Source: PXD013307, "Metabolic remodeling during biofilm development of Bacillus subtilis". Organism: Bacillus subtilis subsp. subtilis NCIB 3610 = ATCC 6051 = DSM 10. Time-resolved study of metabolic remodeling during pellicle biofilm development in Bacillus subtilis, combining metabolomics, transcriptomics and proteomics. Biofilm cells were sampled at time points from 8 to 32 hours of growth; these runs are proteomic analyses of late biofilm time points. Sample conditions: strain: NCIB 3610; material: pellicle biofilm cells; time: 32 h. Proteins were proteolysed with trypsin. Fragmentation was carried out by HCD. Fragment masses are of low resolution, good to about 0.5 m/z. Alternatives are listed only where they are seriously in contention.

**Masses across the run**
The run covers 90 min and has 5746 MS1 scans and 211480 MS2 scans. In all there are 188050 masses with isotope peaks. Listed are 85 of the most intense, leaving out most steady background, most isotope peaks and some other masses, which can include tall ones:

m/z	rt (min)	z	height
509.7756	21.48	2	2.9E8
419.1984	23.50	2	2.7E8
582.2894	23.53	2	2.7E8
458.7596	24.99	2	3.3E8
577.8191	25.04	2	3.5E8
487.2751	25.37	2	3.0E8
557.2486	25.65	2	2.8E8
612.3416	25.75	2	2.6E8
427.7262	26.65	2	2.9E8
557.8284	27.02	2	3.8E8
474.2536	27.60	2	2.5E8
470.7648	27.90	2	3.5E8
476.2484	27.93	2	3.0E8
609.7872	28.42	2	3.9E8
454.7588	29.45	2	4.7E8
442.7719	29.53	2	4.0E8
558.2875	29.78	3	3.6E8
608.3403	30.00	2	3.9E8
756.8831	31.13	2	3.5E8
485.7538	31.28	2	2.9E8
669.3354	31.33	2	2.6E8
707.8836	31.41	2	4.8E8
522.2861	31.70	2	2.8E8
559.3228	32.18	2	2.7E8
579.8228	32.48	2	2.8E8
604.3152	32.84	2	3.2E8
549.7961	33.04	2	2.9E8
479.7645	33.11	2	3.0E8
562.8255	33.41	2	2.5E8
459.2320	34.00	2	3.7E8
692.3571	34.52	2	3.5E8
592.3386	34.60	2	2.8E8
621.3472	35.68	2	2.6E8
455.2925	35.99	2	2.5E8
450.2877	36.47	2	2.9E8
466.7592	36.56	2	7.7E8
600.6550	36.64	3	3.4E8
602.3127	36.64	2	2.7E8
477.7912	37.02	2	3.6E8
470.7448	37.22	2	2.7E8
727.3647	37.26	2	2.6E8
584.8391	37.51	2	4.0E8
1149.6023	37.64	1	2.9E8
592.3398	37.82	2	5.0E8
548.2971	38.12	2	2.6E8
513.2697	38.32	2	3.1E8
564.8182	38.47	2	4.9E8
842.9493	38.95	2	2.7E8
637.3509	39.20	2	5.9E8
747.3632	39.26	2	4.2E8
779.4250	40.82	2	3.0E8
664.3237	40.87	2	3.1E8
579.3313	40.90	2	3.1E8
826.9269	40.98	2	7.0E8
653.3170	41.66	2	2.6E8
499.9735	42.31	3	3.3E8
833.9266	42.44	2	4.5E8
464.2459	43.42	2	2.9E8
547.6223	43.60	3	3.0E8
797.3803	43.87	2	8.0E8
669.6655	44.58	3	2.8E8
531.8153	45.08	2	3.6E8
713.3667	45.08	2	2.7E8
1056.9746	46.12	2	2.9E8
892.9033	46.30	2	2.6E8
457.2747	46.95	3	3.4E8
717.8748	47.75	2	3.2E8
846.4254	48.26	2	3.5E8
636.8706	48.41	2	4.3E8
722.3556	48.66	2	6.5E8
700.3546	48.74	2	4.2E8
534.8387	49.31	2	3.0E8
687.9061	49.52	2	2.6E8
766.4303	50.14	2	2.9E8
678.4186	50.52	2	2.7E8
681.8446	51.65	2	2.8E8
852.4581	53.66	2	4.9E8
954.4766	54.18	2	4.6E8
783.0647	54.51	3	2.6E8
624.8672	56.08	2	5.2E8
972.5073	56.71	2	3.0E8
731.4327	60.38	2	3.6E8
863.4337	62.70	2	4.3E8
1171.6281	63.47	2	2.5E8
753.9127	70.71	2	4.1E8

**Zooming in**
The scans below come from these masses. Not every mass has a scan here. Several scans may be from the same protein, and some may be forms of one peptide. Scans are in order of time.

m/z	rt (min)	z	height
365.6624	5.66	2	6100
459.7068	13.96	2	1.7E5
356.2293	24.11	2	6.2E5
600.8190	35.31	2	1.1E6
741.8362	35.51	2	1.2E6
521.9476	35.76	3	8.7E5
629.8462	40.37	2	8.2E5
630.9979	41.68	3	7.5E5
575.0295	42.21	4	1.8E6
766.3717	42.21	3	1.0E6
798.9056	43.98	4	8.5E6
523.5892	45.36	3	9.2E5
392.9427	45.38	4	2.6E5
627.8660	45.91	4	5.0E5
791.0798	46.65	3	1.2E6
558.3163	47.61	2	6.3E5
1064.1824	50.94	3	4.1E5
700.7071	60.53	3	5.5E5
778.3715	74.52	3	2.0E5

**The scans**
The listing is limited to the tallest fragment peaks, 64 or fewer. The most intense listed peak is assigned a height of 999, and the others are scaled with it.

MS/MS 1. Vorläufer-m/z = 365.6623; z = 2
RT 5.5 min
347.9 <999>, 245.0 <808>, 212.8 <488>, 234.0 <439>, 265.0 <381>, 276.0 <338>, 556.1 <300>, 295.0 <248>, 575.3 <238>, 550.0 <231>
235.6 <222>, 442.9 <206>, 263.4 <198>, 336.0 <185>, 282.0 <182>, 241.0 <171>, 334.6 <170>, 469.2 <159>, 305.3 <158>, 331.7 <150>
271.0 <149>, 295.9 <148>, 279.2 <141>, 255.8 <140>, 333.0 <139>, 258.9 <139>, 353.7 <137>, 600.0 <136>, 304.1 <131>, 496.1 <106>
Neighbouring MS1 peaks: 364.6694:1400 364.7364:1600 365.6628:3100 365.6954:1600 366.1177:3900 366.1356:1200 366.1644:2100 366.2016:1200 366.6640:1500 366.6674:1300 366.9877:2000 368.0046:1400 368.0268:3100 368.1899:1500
Best hit: no peptide assigned

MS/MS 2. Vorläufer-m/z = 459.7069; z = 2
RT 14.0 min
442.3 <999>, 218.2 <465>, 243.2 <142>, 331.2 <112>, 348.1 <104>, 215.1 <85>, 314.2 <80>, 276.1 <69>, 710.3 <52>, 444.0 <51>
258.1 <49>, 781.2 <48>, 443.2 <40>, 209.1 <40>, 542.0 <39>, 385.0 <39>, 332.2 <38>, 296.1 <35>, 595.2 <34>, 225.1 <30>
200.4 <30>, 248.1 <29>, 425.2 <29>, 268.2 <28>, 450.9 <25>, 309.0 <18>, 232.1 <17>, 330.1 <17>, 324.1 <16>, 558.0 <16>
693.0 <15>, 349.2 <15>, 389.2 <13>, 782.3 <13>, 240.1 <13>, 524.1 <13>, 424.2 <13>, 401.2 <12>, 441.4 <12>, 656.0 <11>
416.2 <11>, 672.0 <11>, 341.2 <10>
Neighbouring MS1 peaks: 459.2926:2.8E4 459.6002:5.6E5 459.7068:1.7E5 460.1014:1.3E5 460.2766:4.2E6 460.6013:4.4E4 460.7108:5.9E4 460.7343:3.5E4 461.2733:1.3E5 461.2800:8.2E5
Best hit: HADAGYER
Confidence: 90%
Competing matches: none
From: Urocanate hydratase (hutU, P25503)
Matched peaks:
mz,ion
209.1,b2
296.1,a3
595.2,y5
710.3,y6
781.2,y7
782.3,y7 isotope

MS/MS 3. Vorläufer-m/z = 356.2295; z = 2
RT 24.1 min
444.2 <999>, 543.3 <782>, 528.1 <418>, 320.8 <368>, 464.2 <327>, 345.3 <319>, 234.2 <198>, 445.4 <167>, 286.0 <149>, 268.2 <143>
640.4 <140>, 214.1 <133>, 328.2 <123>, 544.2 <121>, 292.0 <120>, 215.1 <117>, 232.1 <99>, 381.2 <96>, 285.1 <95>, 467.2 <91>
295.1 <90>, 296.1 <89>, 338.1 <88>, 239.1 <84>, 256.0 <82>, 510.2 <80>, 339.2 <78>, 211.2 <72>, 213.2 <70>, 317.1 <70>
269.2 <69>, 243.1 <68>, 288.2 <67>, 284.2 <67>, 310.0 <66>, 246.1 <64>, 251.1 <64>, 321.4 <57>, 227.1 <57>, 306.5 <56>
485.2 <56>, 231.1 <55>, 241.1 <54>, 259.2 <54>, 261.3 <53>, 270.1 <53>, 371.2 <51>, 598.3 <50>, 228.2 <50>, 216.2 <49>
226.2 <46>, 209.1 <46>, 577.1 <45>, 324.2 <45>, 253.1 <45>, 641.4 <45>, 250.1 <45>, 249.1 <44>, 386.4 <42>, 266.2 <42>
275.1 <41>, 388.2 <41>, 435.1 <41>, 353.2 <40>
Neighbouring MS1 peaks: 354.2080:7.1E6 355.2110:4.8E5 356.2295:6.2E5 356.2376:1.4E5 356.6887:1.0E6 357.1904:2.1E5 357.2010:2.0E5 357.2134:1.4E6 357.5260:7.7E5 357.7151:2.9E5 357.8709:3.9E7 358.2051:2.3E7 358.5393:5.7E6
Best hit: APVVIGR
Confidence: 90%
Competing matches: none
From: Urocanate hydratase (hutU, P25503)
Matched peaks:
mz,ion
214.1,y2-H2O
232.1,y2
250.1,b3-H2O
268.2,b3
320.8,y6 2+
328.2,y3-NH3
345.3,y3
444.2,y4
445.4,y4 isotope
543.3,y5
544.2,y5 isotope
640.4,y6
641.4,y6 isotope

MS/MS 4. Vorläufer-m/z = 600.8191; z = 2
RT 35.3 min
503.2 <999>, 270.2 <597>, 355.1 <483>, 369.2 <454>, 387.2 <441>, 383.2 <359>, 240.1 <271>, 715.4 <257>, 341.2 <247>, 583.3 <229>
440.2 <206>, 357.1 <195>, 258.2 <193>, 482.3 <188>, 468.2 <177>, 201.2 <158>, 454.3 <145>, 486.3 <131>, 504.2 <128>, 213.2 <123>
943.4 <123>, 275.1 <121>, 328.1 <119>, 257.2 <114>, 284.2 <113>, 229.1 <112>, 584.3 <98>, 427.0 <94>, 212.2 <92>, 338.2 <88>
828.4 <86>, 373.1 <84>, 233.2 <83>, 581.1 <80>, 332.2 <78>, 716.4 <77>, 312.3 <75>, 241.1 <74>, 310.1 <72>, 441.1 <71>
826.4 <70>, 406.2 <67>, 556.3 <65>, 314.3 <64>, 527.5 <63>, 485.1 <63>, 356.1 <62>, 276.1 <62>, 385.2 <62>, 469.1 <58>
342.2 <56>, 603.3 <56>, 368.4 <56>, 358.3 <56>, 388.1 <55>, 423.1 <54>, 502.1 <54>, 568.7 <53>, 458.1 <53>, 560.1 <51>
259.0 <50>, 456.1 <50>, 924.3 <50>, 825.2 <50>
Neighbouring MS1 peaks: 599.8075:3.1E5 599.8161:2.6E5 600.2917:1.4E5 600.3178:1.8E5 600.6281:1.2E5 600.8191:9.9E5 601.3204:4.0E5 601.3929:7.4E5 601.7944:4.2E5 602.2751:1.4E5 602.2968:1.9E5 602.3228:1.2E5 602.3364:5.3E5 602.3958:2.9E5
Best hit: EQDIIVPMQK
Confidence: 99%
Competing matches: none
From: Urocanate hydratase (hutU, P25503)
Matched peaks:
mz,ion
240.1,b2-H2O
257.2,y2-H2O
258.2,b2 or y2-NH3
275.1,y2
355.1,b3-H2O
373.1,b3
406.2,y3
458.1,a4
468.2,b4-H2O
485.1,y4-H2O
486.3,b4
503.2,y4
504.2,y4 isotope
581.1,b5-H2O
715.4,y6
716.4,y6 isotope
828.4,y7
943.4,y8

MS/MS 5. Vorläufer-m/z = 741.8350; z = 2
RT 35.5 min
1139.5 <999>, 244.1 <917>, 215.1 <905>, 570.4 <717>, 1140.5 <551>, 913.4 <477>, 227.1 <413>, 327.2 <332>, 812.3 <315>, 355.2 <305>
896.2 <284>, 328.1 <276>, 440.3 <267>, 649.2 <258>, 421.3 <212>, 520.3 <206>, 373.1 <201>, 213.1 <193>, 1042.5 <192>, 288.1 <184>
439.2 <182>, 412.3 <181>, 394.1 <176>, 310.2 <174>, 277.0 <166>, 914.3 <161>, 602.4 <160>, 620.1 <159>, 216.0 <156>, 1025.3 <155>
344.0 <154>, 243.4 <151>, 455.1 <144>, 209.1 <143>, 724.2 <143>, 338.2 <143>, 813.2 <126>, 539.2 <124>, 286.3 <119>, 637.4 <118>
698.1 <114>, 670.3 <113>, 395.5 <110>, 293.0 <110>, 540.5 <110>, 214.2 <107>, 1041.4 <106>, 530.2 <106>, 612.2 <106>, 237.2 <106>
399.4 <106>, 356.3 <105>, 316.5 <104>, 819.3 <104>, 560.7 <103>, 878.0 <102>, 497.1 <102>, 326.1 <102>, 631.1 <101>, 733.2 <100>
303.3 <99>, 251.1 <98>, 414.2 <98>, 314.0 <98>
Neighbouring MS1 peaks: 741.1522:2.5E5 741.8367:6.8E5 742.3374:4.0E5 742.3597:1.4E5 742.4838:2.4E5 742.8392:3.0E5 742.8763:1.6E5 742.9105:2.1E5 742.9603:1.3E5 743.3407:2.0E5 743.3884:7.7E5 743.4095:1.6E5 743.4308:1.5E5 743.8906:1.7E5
Best hit: DVEPETYEFEPK
Confidence: 99%
Competing matches: none
From: UPF0736 protein YjbA (yjbA, O31597)
Matched peaks:
mz,ion
215.1,b2
227.1,y2-NH3
244.1,y2
326.1,b3-H2O
344.0,b3
355.2,y3-H2O
356.3,y3-H2O isotope
373.1,y3
520.3,y4
570.4,y9 2+ or b5
649.2,y5
812.3,y6
813.2,y6 isotope
913.4,y7
914.3,y7 isotope
1042.5,y8
1139.5,y9
1140.5,y9 isotope

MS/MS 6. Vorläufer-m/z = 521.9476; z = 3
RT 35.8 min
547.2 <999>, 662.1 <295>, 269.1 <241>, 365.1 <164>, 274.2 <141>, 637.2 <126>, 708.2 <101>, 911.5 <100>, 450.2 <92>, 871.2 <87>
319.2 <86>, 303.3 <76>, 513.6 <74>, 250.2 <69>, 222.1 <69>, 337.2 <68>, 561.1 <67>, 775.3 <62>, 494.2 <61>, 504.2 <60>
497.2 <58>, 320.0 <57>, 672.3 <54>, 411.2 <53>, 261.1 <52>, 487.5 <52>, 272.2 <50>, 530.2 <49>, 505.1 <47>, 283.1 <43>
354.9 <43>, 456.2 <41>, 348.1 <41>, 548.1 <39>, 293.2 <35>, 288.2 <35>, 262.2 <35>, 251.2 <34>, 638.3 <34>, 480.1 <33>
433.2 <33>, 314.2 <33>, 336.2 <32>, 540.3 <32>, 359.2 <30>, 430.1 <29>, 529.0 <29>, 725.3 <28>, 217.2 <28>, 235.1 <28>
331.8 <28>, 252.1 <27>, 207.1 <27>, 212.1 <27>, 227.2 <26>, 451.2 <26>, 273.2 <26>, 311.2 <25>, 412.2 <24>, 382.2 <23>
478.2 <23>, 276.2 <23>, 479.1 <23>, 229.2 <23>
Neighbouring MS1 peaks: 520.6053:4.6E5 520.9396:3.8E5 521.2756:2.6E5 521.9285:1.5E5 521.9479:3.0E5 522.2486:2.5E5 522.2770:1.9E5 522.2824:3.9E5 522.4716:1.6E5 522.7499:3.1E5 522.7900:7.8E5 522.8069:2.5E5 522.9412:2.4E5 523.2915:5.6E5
Best hit: EYHILSLAPEHVR
Confidence: 99%
Competing matches: none
From: UPF0736 protein YjbA (yjbA, O31597)
Matched peaks:
mz,ion
274.2,y2
319.2,y5 2+
430.1,b3
540.3,y4
637.2,y5
708.2,y6

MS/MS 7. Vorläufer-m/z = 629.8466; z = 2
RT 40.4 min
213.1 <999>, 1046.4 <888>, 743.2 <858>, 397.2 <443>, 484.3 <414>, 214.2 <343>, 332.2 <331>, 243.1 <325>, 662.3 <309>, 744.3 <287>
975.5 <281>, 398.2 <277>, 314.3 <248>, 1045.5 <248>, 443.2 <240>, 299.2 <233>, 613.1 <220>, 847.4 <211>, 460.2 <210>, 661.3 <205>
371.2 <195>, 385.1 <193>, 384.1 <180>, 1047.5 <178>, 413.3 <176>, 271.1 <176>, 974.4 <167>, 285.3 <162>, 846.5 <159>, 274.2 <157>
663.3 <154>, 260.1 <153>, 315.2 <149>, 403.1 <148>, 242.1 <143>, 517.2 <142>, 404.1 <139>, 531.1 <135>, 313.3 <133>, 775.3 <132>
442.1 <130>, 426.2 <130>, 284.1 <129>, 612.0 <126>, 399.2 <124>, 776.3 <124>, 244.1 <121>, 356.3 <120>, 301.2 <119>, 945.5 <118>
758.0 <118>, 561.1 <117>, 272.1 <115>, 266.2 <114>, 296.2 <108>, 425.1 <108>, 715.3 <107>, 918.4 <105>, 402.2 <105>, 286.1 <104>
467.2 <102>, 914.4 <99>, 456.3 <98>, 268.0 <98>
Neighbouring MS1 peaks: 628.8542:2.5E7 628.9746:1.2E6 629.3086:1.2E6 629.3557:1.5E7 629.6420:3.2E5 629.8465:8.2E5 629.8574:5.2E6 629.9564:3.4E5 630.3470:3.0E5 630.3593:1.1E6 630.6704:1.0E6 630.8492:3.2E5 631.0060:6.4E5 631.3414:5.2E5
Best hit: VLTSDPGMGIIR
Confidence: 90%
Competing matches: none
From: Urocanate hydratase (hutU, P25503)
Matched peaks:
mz,ion
213.1,b2
271.1,y2-NH3
296.2,b3-H2O
314.3,b3
613.1,b6
743.2,y7
744.3,y7 isotope
945.5,y9
1046.4,y10
1047.5,y10 isotope

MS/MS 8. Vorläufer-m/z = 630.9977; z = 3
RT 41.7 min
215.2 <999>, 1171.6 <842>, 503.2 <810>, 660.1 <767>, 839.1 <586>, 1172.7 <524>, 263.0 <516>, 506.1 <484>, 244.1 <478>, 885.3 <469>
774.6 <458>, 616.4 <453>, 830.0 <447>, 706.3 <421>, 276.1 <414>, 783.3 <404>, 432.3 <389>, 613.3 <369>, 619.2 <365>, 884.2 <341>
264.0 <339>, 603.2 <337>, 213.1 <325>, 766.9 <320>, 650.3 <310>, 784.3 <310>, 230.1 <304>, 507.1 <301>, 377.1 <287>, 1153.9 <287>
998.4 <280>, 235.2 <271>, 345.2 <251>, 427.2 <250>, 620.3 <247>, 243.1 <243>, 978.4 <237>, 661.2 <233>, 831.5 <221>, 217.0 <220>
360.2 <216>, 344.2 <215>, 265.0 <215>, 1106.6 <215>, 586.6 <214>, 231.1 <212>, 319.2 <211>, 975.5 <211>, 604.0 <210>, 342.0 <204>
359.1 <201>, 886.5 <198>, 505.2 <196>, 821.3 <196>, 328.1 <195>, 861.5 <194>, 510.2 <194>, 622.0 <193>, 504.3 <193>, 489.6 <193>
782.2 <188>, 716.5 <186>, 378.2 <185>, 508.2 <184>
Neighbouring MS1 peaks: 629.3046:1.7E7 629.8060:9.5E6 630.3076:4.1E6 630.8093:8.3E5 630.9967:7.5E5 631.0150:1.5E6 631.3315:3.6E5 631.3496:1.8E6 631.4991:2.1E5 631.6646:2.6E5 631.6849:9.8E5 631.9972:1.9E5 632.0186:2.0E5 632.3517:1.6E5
Best hit: NDETLLVQSGKPVGMFR
Confidence: 99%
Competing matches: none
From: Urocanate hydratase (hutU, P25503)
Matched peaks:
mz,ion
230.1,b2
342.0,b3-NH3
359.1,b3
489.6,y9 2+
510.2,y4
603.2,y11 2+
660.1,y12 2+
706.3,y6
716.5,y13 2+
766.9,y14 2+
831.5,y15 2+
978.4,y9
1106.6,y10

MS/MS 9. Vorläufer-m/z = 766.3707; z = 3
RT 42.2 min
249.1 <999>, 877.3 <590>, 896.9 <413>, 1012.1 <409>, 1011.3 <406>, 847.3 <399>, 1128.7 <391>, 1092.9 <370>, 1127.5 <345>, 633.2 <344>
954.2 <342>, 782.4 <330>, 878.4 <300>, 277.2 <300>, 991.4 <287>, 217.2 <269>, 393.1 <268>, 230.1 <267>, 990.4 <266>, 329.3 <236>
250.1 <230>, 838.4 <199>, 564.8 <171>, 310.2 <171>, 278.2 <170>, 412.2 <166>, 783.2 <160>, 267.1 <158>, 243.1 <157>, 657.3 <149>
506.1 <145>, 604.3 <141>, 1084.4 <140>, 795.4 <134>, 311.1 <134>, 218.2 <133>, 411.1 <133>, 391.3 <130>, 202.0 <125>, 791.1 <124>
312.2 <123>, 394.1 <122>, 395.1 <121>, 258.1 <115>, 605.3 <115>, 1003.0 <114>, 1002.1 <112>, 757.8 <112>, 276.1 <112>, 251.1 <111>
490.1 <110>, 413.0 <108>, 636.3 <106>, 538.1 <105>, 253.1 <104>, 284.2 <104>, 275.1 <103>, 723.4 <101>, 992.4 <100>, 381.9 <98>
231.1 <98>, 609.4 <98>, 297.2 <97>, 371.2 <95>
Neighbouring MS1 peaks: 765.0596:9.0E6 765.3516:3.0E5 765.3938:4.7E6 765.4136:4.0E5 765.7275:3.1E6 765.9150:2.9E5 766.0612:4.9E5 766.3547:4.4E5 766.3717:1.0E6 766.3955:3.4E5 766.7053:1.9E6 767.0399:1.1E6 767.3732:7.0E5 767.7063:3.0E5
Best hit: IYNDVEGIEHHLSWNSIDR
Confidence: 99%
Competing matches: none
From: HTH-type transcriptional regulator MntR (mntR, P54512)
Matched peaks:
mz,ion
249.1,a2
277.2,b2
391.3,b3
490.1,y4
506.1,b4
604.3,y5
633.2,y10 2+
782.4,y13 2+
791.1,b7
847.3,b14 2+ or y14 2+
877.3,y7
878.4,y7 isotope
896.9,y15 2+
954.2,y16 2+
990.4,y8
1011.3,y17 2+
1092.9,y18 2+
1127.5,y9

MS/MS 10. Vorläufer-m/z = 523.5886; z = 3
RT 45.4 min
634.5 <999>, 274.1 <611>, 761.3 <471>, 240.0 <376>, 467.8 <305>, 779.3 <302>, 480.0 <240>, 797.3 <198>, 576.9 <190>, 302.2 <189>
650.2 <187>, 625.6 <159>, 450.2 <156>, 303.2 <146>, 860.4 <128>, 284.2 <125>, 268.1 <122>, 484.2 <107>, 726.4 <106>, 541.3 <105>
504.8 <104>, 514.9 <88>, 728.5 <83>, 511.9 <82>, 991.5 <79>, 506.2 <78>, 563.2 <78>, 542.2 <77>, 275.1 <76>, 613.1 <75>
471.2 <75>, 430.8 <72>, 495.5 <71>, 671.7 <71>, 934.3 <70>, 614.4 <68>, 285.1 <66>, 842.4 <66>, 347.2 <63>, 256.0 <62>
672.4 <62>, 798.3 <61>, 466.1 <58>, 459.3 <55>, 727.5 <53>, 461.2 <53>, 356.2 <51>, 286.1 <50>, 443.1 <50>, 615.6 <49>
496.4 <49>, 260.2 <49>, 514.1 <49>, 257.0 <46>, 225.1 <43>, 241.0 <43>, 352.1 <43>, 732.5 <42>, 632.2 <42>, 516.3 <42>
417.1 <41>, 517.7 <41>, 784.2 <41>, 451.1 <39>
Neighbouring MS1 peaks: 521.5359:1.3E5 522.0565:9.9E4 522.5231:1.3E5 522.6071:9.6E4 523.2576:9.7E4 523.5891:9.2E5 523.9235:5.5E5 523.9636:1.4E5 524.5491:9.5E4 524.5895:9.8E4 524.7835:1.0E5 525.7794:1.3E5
Best hit: DWDAFHAIEHSLK
Confidence: 99%
Competing matches: none
From: Urocanate hydratase (hutU, P25503)
Matched peaks:
mz,ion
260.2,y2
274.1,a2
284.2,b2-H2O
302.2,b2
347.2,y3
417.1,b3
467.8,y8 2+
484.2,y4
541.3,y9 2+
576.9,y10 2+
625.6,y11-H2O 2+
634.5,y11 2+
726.4,y6
797.3,y7
798.3,y7 isotope

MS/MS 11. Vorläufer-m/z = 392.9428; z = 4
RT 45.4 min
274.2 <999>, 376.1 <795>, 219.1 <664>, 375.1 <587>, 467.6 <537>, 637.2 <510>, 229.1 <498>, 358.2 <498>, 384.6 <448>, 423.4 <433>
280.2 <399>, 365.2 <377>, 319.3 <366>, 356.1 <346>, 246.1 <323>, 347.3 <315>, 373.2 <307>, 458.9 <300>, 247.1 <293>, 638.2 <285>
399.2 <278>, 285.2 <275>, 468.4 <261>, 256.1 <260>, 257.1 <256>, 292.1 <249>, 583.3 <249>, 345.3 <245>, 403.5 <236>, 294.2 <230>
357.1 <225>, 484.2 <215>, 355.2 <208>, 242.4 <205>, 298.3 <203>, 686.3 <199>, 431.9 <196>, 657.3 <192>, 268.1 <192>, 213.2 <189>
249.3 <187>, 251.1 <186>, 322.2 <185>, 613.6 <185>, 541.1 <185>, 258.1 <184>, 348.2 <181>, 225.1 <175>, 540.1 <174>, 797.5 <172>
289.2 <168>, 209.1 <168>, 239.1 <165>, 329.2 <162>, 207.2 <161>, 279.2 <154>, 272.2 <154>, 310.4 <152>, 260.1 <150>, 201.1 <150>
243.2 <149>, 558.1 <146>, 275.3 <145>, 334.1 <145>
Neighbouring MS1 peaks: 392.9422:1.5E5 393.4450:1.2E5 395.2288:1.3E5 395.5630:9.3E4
Same neutral mass as scan 10, in a different charge state and at about the same time. Recurring here: that scan's y2, y3, y4, y7 and y8 2+.
Best hit: DWDAFHAIEHSLK
Confidence: 99%
Competing matches: none
From: Urocanate hydratase (hutU, P25503)
Matched peaks:
mz,ion
260.1,y2
274.2,a2
329.2,y3-H2O
347.3,y3
399.2,y7 2+ or b3-H2O
423.4,y11 3+
467.6,y8 2+
484.2,y4
797.5,y7

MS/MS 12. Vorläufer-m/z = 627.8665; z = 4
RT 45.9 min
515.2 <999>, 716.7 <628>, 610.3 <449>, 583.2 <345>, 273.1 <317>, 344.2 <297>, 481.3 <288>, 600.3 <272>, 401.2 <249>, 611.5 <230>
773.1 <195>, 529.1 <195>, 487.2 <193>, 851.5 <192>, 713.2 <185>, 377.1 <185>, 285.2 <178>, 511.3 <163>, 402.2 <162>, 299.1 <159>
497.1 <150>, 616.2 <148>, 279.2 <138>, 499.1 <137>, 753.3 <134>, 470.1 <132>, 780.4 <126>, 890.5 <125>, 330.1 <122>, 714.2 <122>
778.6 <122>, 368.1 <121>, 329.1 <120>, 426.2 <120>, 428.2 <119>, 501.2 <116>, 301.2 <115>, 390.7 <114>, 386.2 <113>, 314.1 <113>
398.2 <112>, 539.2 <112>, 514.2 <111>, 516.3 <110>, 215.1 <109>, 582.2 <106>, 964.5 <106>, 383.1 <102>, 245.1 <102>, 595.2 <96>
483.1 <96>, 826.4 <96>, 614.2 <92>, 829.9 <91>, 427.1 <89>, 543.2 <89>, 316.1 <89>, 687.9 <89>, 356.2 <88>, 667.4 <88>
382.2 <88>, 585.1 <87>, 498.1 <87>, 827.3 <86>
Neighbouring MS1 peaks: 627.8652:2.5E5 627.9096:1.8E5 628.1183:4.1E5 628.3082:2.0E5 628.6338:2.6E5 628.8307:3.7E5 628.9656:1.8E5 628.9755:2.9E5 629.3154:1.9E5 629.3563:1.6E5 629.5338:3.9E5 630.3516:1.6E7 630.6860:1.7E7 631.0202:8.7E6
Best hit: LAGKPLSIALLGNAAEVHHTLLNR
Confidence: 99%
Competing matches: none
From: Urocanate hydratase (hutU, P25503)
Matched peaks:
mz,ion
390.7,b8 2+
402.2,y3
426.2,b9 2+
515.2,y4
516.3,y4 isotope
616.2,y5
667.4,b7
687.9,y12 2+
716.7,y13 2+
753.3,y6
773.1,y14 2+
780.4,b8
829.9,y15 2+
851.5,b9
890.5,y7
964.5,b10

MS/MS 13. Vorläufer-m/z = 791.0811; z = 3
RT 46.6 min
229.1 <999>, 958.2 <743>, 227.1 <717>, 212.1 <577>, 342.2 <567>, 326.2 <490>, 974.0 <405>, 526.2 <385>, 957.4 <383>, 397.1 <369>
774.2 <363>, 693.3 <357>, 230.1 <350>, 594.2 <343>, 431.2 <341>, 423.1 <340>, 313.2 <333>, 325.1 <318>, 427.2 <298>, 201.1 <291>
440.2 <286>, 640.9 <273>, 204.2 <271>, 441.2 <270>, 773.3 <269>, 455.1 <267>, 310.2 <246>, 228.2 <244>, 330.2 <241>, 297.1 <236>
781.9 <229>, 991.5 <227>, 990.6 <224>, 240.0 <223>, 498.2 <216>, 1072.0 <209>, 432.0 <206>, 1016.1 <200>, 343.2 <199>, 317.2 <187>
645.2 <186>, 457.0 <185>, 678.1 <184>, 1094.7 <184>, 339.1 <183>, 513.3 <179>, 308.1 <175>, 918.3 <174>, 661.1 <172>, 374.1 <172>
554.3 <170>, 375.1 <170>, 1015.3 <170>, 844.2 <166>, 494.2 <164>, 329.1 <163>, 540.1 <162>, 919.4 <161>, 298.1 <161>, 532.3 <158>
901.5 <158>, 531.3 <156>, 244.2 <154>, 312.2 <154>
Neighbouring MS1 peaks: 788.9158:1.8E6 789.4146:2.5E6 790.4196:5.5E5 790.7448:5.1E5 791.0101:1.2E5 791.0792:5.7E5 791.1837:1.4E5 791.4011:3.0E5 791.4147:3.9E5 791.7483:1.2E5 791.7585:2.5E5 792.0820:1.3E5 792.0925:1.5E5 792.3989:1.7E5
Best hit: NNLDPEVAEKPEDLIVYGGIGK with an M+1 precursor
Confidence: 99%
Competing matches: none
From: Urocanate hydratase (hutU, P25503)
Matched peaks:
mz,ion
201.1,a2
204.2,y2
212.1,b2-NH3
229.1,b2
317.2,y3
325.1,b3-NH3
342.2,b3
374.1,y4
431.2,y5
440.2,b4-NH3
457.0,b4
554.3,b5
594.2,y6
693.3,y7
901.5,y9-H2O
957.4,y18 2+
1015.3,y19 2+
1072.0,y20 2+

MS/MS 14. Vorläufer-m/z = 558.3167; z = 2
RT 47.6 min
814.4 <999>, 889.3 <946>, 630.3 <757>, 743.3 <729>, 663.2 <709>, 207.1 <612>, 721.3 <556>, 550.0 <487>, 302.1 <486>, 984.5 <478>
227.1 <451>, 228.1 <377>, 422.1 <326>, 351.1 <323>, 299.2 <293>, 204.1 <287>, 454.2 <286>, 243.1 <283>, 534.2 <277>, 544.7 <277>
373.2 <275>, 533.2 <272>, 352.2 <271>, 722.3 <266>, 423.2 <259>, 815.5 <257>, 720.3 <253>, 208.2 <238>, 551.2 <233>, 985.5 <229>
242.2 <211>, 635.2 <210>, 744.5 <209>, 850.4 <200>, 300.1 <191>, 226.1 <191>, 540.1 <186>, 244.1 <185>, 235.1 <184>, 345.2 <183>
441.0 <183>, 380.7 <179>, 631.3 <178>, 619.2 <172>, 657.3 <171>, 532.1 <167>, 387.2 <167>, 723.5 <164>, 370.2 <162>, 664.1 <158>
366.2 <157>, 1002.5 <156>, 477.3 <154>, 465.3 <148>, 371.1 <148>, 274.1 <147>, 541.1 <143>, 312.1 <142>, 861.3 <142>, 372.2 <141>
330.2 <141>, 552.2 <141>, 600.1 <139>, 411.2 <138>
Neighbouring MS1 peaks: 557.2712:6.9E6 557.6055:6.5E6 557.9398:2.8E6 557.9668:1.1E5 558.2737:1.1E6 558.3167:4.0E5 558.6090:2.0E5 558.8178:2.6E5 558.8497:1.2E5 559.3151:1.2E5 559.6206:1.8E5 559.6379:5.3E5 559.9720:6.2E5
Best hit: MGLAINELVR
Confidence: 99%
Competing matches: none
From: Urocanate hydratase (hutU, P25503)
Matched peaks:
mz,ion
274.1,y2 or a3
302.1,b3
345.2,a4
370.2,y3-NH3
373.2,b4
387.2,y3
600.1,b6
630.3,y5
631.3,y5 isotope
743.3,y6
744.5,y6 isotope
814.4,y7
815.5,y7 isotope
984.5,y9
985.5,y9 isotope

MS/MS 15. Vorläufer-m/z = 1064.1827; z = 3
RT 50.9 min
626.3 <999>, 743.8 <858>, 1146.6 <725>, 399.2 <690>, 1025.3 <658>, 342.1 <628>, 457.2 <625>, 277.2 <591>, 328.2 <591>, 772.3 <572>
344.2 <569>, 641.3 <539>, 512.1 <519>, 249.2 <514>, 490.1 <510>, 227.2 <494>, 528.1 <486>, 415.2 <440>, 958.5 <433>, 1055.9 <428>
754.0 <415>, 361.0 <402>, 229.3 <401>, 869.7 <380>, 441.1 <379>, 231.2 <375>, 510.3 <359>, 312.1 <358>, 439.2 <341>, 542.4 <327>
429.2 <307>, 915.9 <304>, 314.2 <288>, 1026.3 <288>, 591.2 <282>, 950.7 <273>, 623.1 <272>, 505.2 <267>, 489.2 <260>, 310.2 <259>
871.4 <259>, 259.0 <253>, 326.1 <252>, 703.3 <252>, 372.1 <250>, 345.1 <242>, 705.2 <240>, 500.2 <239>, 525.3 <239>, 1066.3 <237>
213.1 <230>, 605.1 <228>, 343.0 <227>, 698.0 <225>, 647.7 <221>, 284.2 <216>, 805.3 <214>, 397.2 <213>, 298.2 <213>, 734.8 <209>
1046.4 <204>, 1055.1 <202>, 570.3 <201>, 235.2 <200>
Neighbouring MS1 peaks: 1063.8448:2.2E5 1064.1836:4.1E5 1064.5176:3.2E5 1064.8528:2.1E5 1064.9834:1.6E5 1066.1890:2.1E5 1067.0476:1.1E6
Best hit: IDIVTDQTSAHDPLIGYVPEGYSLDEADR with an M+1 precursor
Confidence: 90%
Competing matches: none
From: Urocanate hydratase (hutU, P25503)
Matched peaks:
mz,ion
314.2,a3
342.1,b3
361.0,y3
441.1,b4
490.1,y4
542.4,b5
591.2,b11 2+
605.1,y5
626.3,y11 2+
754.0,b14 2+
805.3,y7
1025.3,y9
1026.3,y9 isotope

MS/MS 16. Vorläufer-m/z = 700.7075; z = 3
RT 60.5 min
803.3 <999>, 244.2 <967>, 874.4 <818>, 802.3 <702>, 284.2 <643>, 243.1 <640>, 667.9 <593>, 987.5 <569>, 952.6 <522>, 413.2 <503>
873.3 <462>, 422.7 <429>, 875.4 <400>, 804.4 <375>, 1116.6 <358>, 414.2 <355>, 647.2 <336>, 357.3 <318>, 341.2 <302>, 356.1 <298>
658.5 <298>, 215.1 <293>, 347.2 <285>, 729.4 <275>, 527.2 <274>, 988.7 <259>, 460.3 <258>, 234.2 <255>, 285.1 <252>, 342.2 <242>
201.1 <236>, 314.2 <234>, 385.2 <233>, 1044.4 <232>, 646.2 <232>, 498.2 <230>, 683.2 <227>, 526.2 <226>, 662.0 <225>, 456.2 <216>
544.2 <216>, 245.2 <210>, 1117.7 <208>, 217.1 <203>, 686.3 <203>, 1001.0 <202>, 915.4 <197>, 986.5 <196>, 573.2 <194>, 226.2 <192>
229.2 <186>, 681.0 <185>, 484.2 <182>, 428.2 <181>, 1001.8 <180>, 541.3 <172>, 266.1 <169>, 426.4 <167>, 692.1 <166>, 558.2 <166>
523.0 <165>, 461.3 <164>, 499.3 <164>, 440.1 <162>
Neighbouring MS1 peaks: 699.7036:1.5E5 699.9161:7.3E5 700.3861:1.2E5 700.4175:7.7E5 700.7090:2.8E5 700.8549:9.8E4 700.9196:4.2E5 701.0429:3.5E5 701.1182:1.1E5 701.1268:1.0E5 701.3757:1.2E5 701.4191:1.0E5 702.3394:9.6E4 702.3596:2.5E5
Best hit: VPSVLFHYIENDLSELPK
Confidence: 99%
Competing matches: none
From: UPF0736 protein YjbA (yjbA, O31597)
Matched peaks:
mz,ion
226.2,y2-H2O
244.2,y2
266.1,b3-H2O
284.2,b3
357.3,y3
523.0,y9 2+
573.2,y5
667.9,y17 3+
686.3,y6
729.4,y12 2+
803.3,y13 2+
915.4,y8
952.6,y16 2+
1001.0,y17 2+
1044.4,y9

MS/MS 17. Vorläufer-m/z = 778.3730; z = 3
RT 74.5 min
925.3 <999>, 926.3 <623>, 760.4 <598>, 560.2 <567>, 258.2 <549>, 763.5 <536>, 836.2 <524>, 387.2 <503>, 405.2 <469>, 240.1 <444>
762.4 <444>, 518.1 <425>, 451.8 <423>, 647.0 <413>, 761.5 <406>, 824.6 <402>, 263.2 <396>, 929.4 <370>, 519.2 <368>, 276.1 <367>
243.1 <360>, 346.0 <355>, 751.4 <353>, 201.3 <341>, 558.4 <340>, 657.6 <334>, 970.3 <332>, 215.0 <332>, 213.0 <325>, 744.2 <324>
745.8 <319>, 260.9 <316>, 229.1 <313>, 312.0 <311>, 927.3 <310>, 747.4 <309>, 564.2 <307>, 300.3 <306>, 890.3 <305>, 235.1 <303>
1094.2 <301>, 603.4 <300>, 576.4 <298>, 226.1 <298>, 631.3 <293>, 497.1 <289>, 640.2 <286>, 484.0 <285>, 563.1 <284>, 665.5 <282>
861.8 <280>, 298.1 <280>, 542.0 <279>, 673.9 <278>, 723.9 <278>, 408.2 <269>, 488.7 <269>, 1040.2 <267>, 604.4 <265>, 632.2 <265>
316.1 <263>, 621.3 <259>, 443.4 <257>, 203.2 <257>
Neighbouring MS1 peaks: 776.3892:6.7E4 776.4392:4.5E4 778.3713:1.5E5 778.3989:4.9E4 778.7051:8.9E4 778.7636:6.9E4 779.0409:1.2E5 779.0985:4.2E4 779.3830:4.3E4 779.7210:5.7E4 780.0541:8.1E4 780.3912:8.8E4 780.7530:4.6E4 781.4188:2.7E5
Best hit: TTPSMEDYIEQIYMLIEEK
Confidence: 99%
Competing matches: none
From: HTH-type transcriptional regulator MntR (mntR, P54512)
Matched peaks:
mz,ion
203.2,y3 2+ or b2
276.1,y2
300.3,b3
316.1,y5 2+
387.2,b4
405.2,y3
518.1,y4 or b5
631.3,y5
762.4,y6
925.3,y7 or b8
1094.2,b18 2+

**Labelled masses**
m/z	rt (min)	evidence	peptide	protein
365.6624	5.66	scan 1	unassigned	-
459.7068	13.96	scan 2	HADAGYER	hutU
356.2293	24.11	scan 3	APVVIGR	hutU
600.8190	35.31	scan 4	EQDIIVPMQK	hutU
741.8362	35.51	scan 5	DVEPETYEFEPK	yjbA
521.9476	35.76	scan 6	EYHILSLAPEHVR	yjbA
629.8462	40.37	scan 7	VLTSDPGMGIIR	hutU
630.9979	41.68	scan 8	NDETLLVQSGKPVGMFR	hutU
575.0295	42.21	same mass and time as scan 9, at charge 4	IYNDVEGIEHHLSWNSIDR	mntR
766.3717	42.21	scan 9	IYNDVEGIEHHLSWNSIDR	mntR
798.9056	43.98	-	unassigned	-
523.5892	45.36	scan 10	DWDAFHAIEHSLK	hutU
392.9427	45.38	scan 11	DWDAFHAIEHSLK	hutU
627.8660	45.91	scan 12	LAGKPLSIALLGNAAEVHHTLLNR	hutU
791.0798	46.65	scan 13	NNLDPEVAEKPEDLIVYGGIGK with an M+1 precursor	hutU
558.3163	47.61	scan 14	MGLAINELVR	hutU
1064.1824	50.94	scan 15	IDIVTDQTSAHDPLIGYVPEGYSLDEADR with an M+1 precursor	hutU
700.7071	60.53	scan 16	VPSVLFHYIENDLSELPK	yjbA
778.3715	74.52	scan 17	TTPSMEDYIEQIYMLIEEK	mntR

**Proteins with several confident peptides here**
- Scans 2, 3, 4, 7, 8, 10, 11, 12, 13, 14 and 15: 10 peptides of Urocanate hydratase (hutU, P25503). These scans cover residues 32-53, 57-69, 73-89, 227-250, 254-282, 417-426, 432-438, 517-536 and 543-552 of its 552 residues.
- Scans 5, 6 and 16: 3 peptides of UPF0736 protein YjbA (yjbA, O31597). These scans cover residues 44-61, 125-136 and 143-155 of its 250 residues.
- Scans 9 and 17: 2 peptides of HTH-type transcriptional regulator MntR (mntR, P54512). These scans cover residues 2-20 and 94-112 of its 142 residues.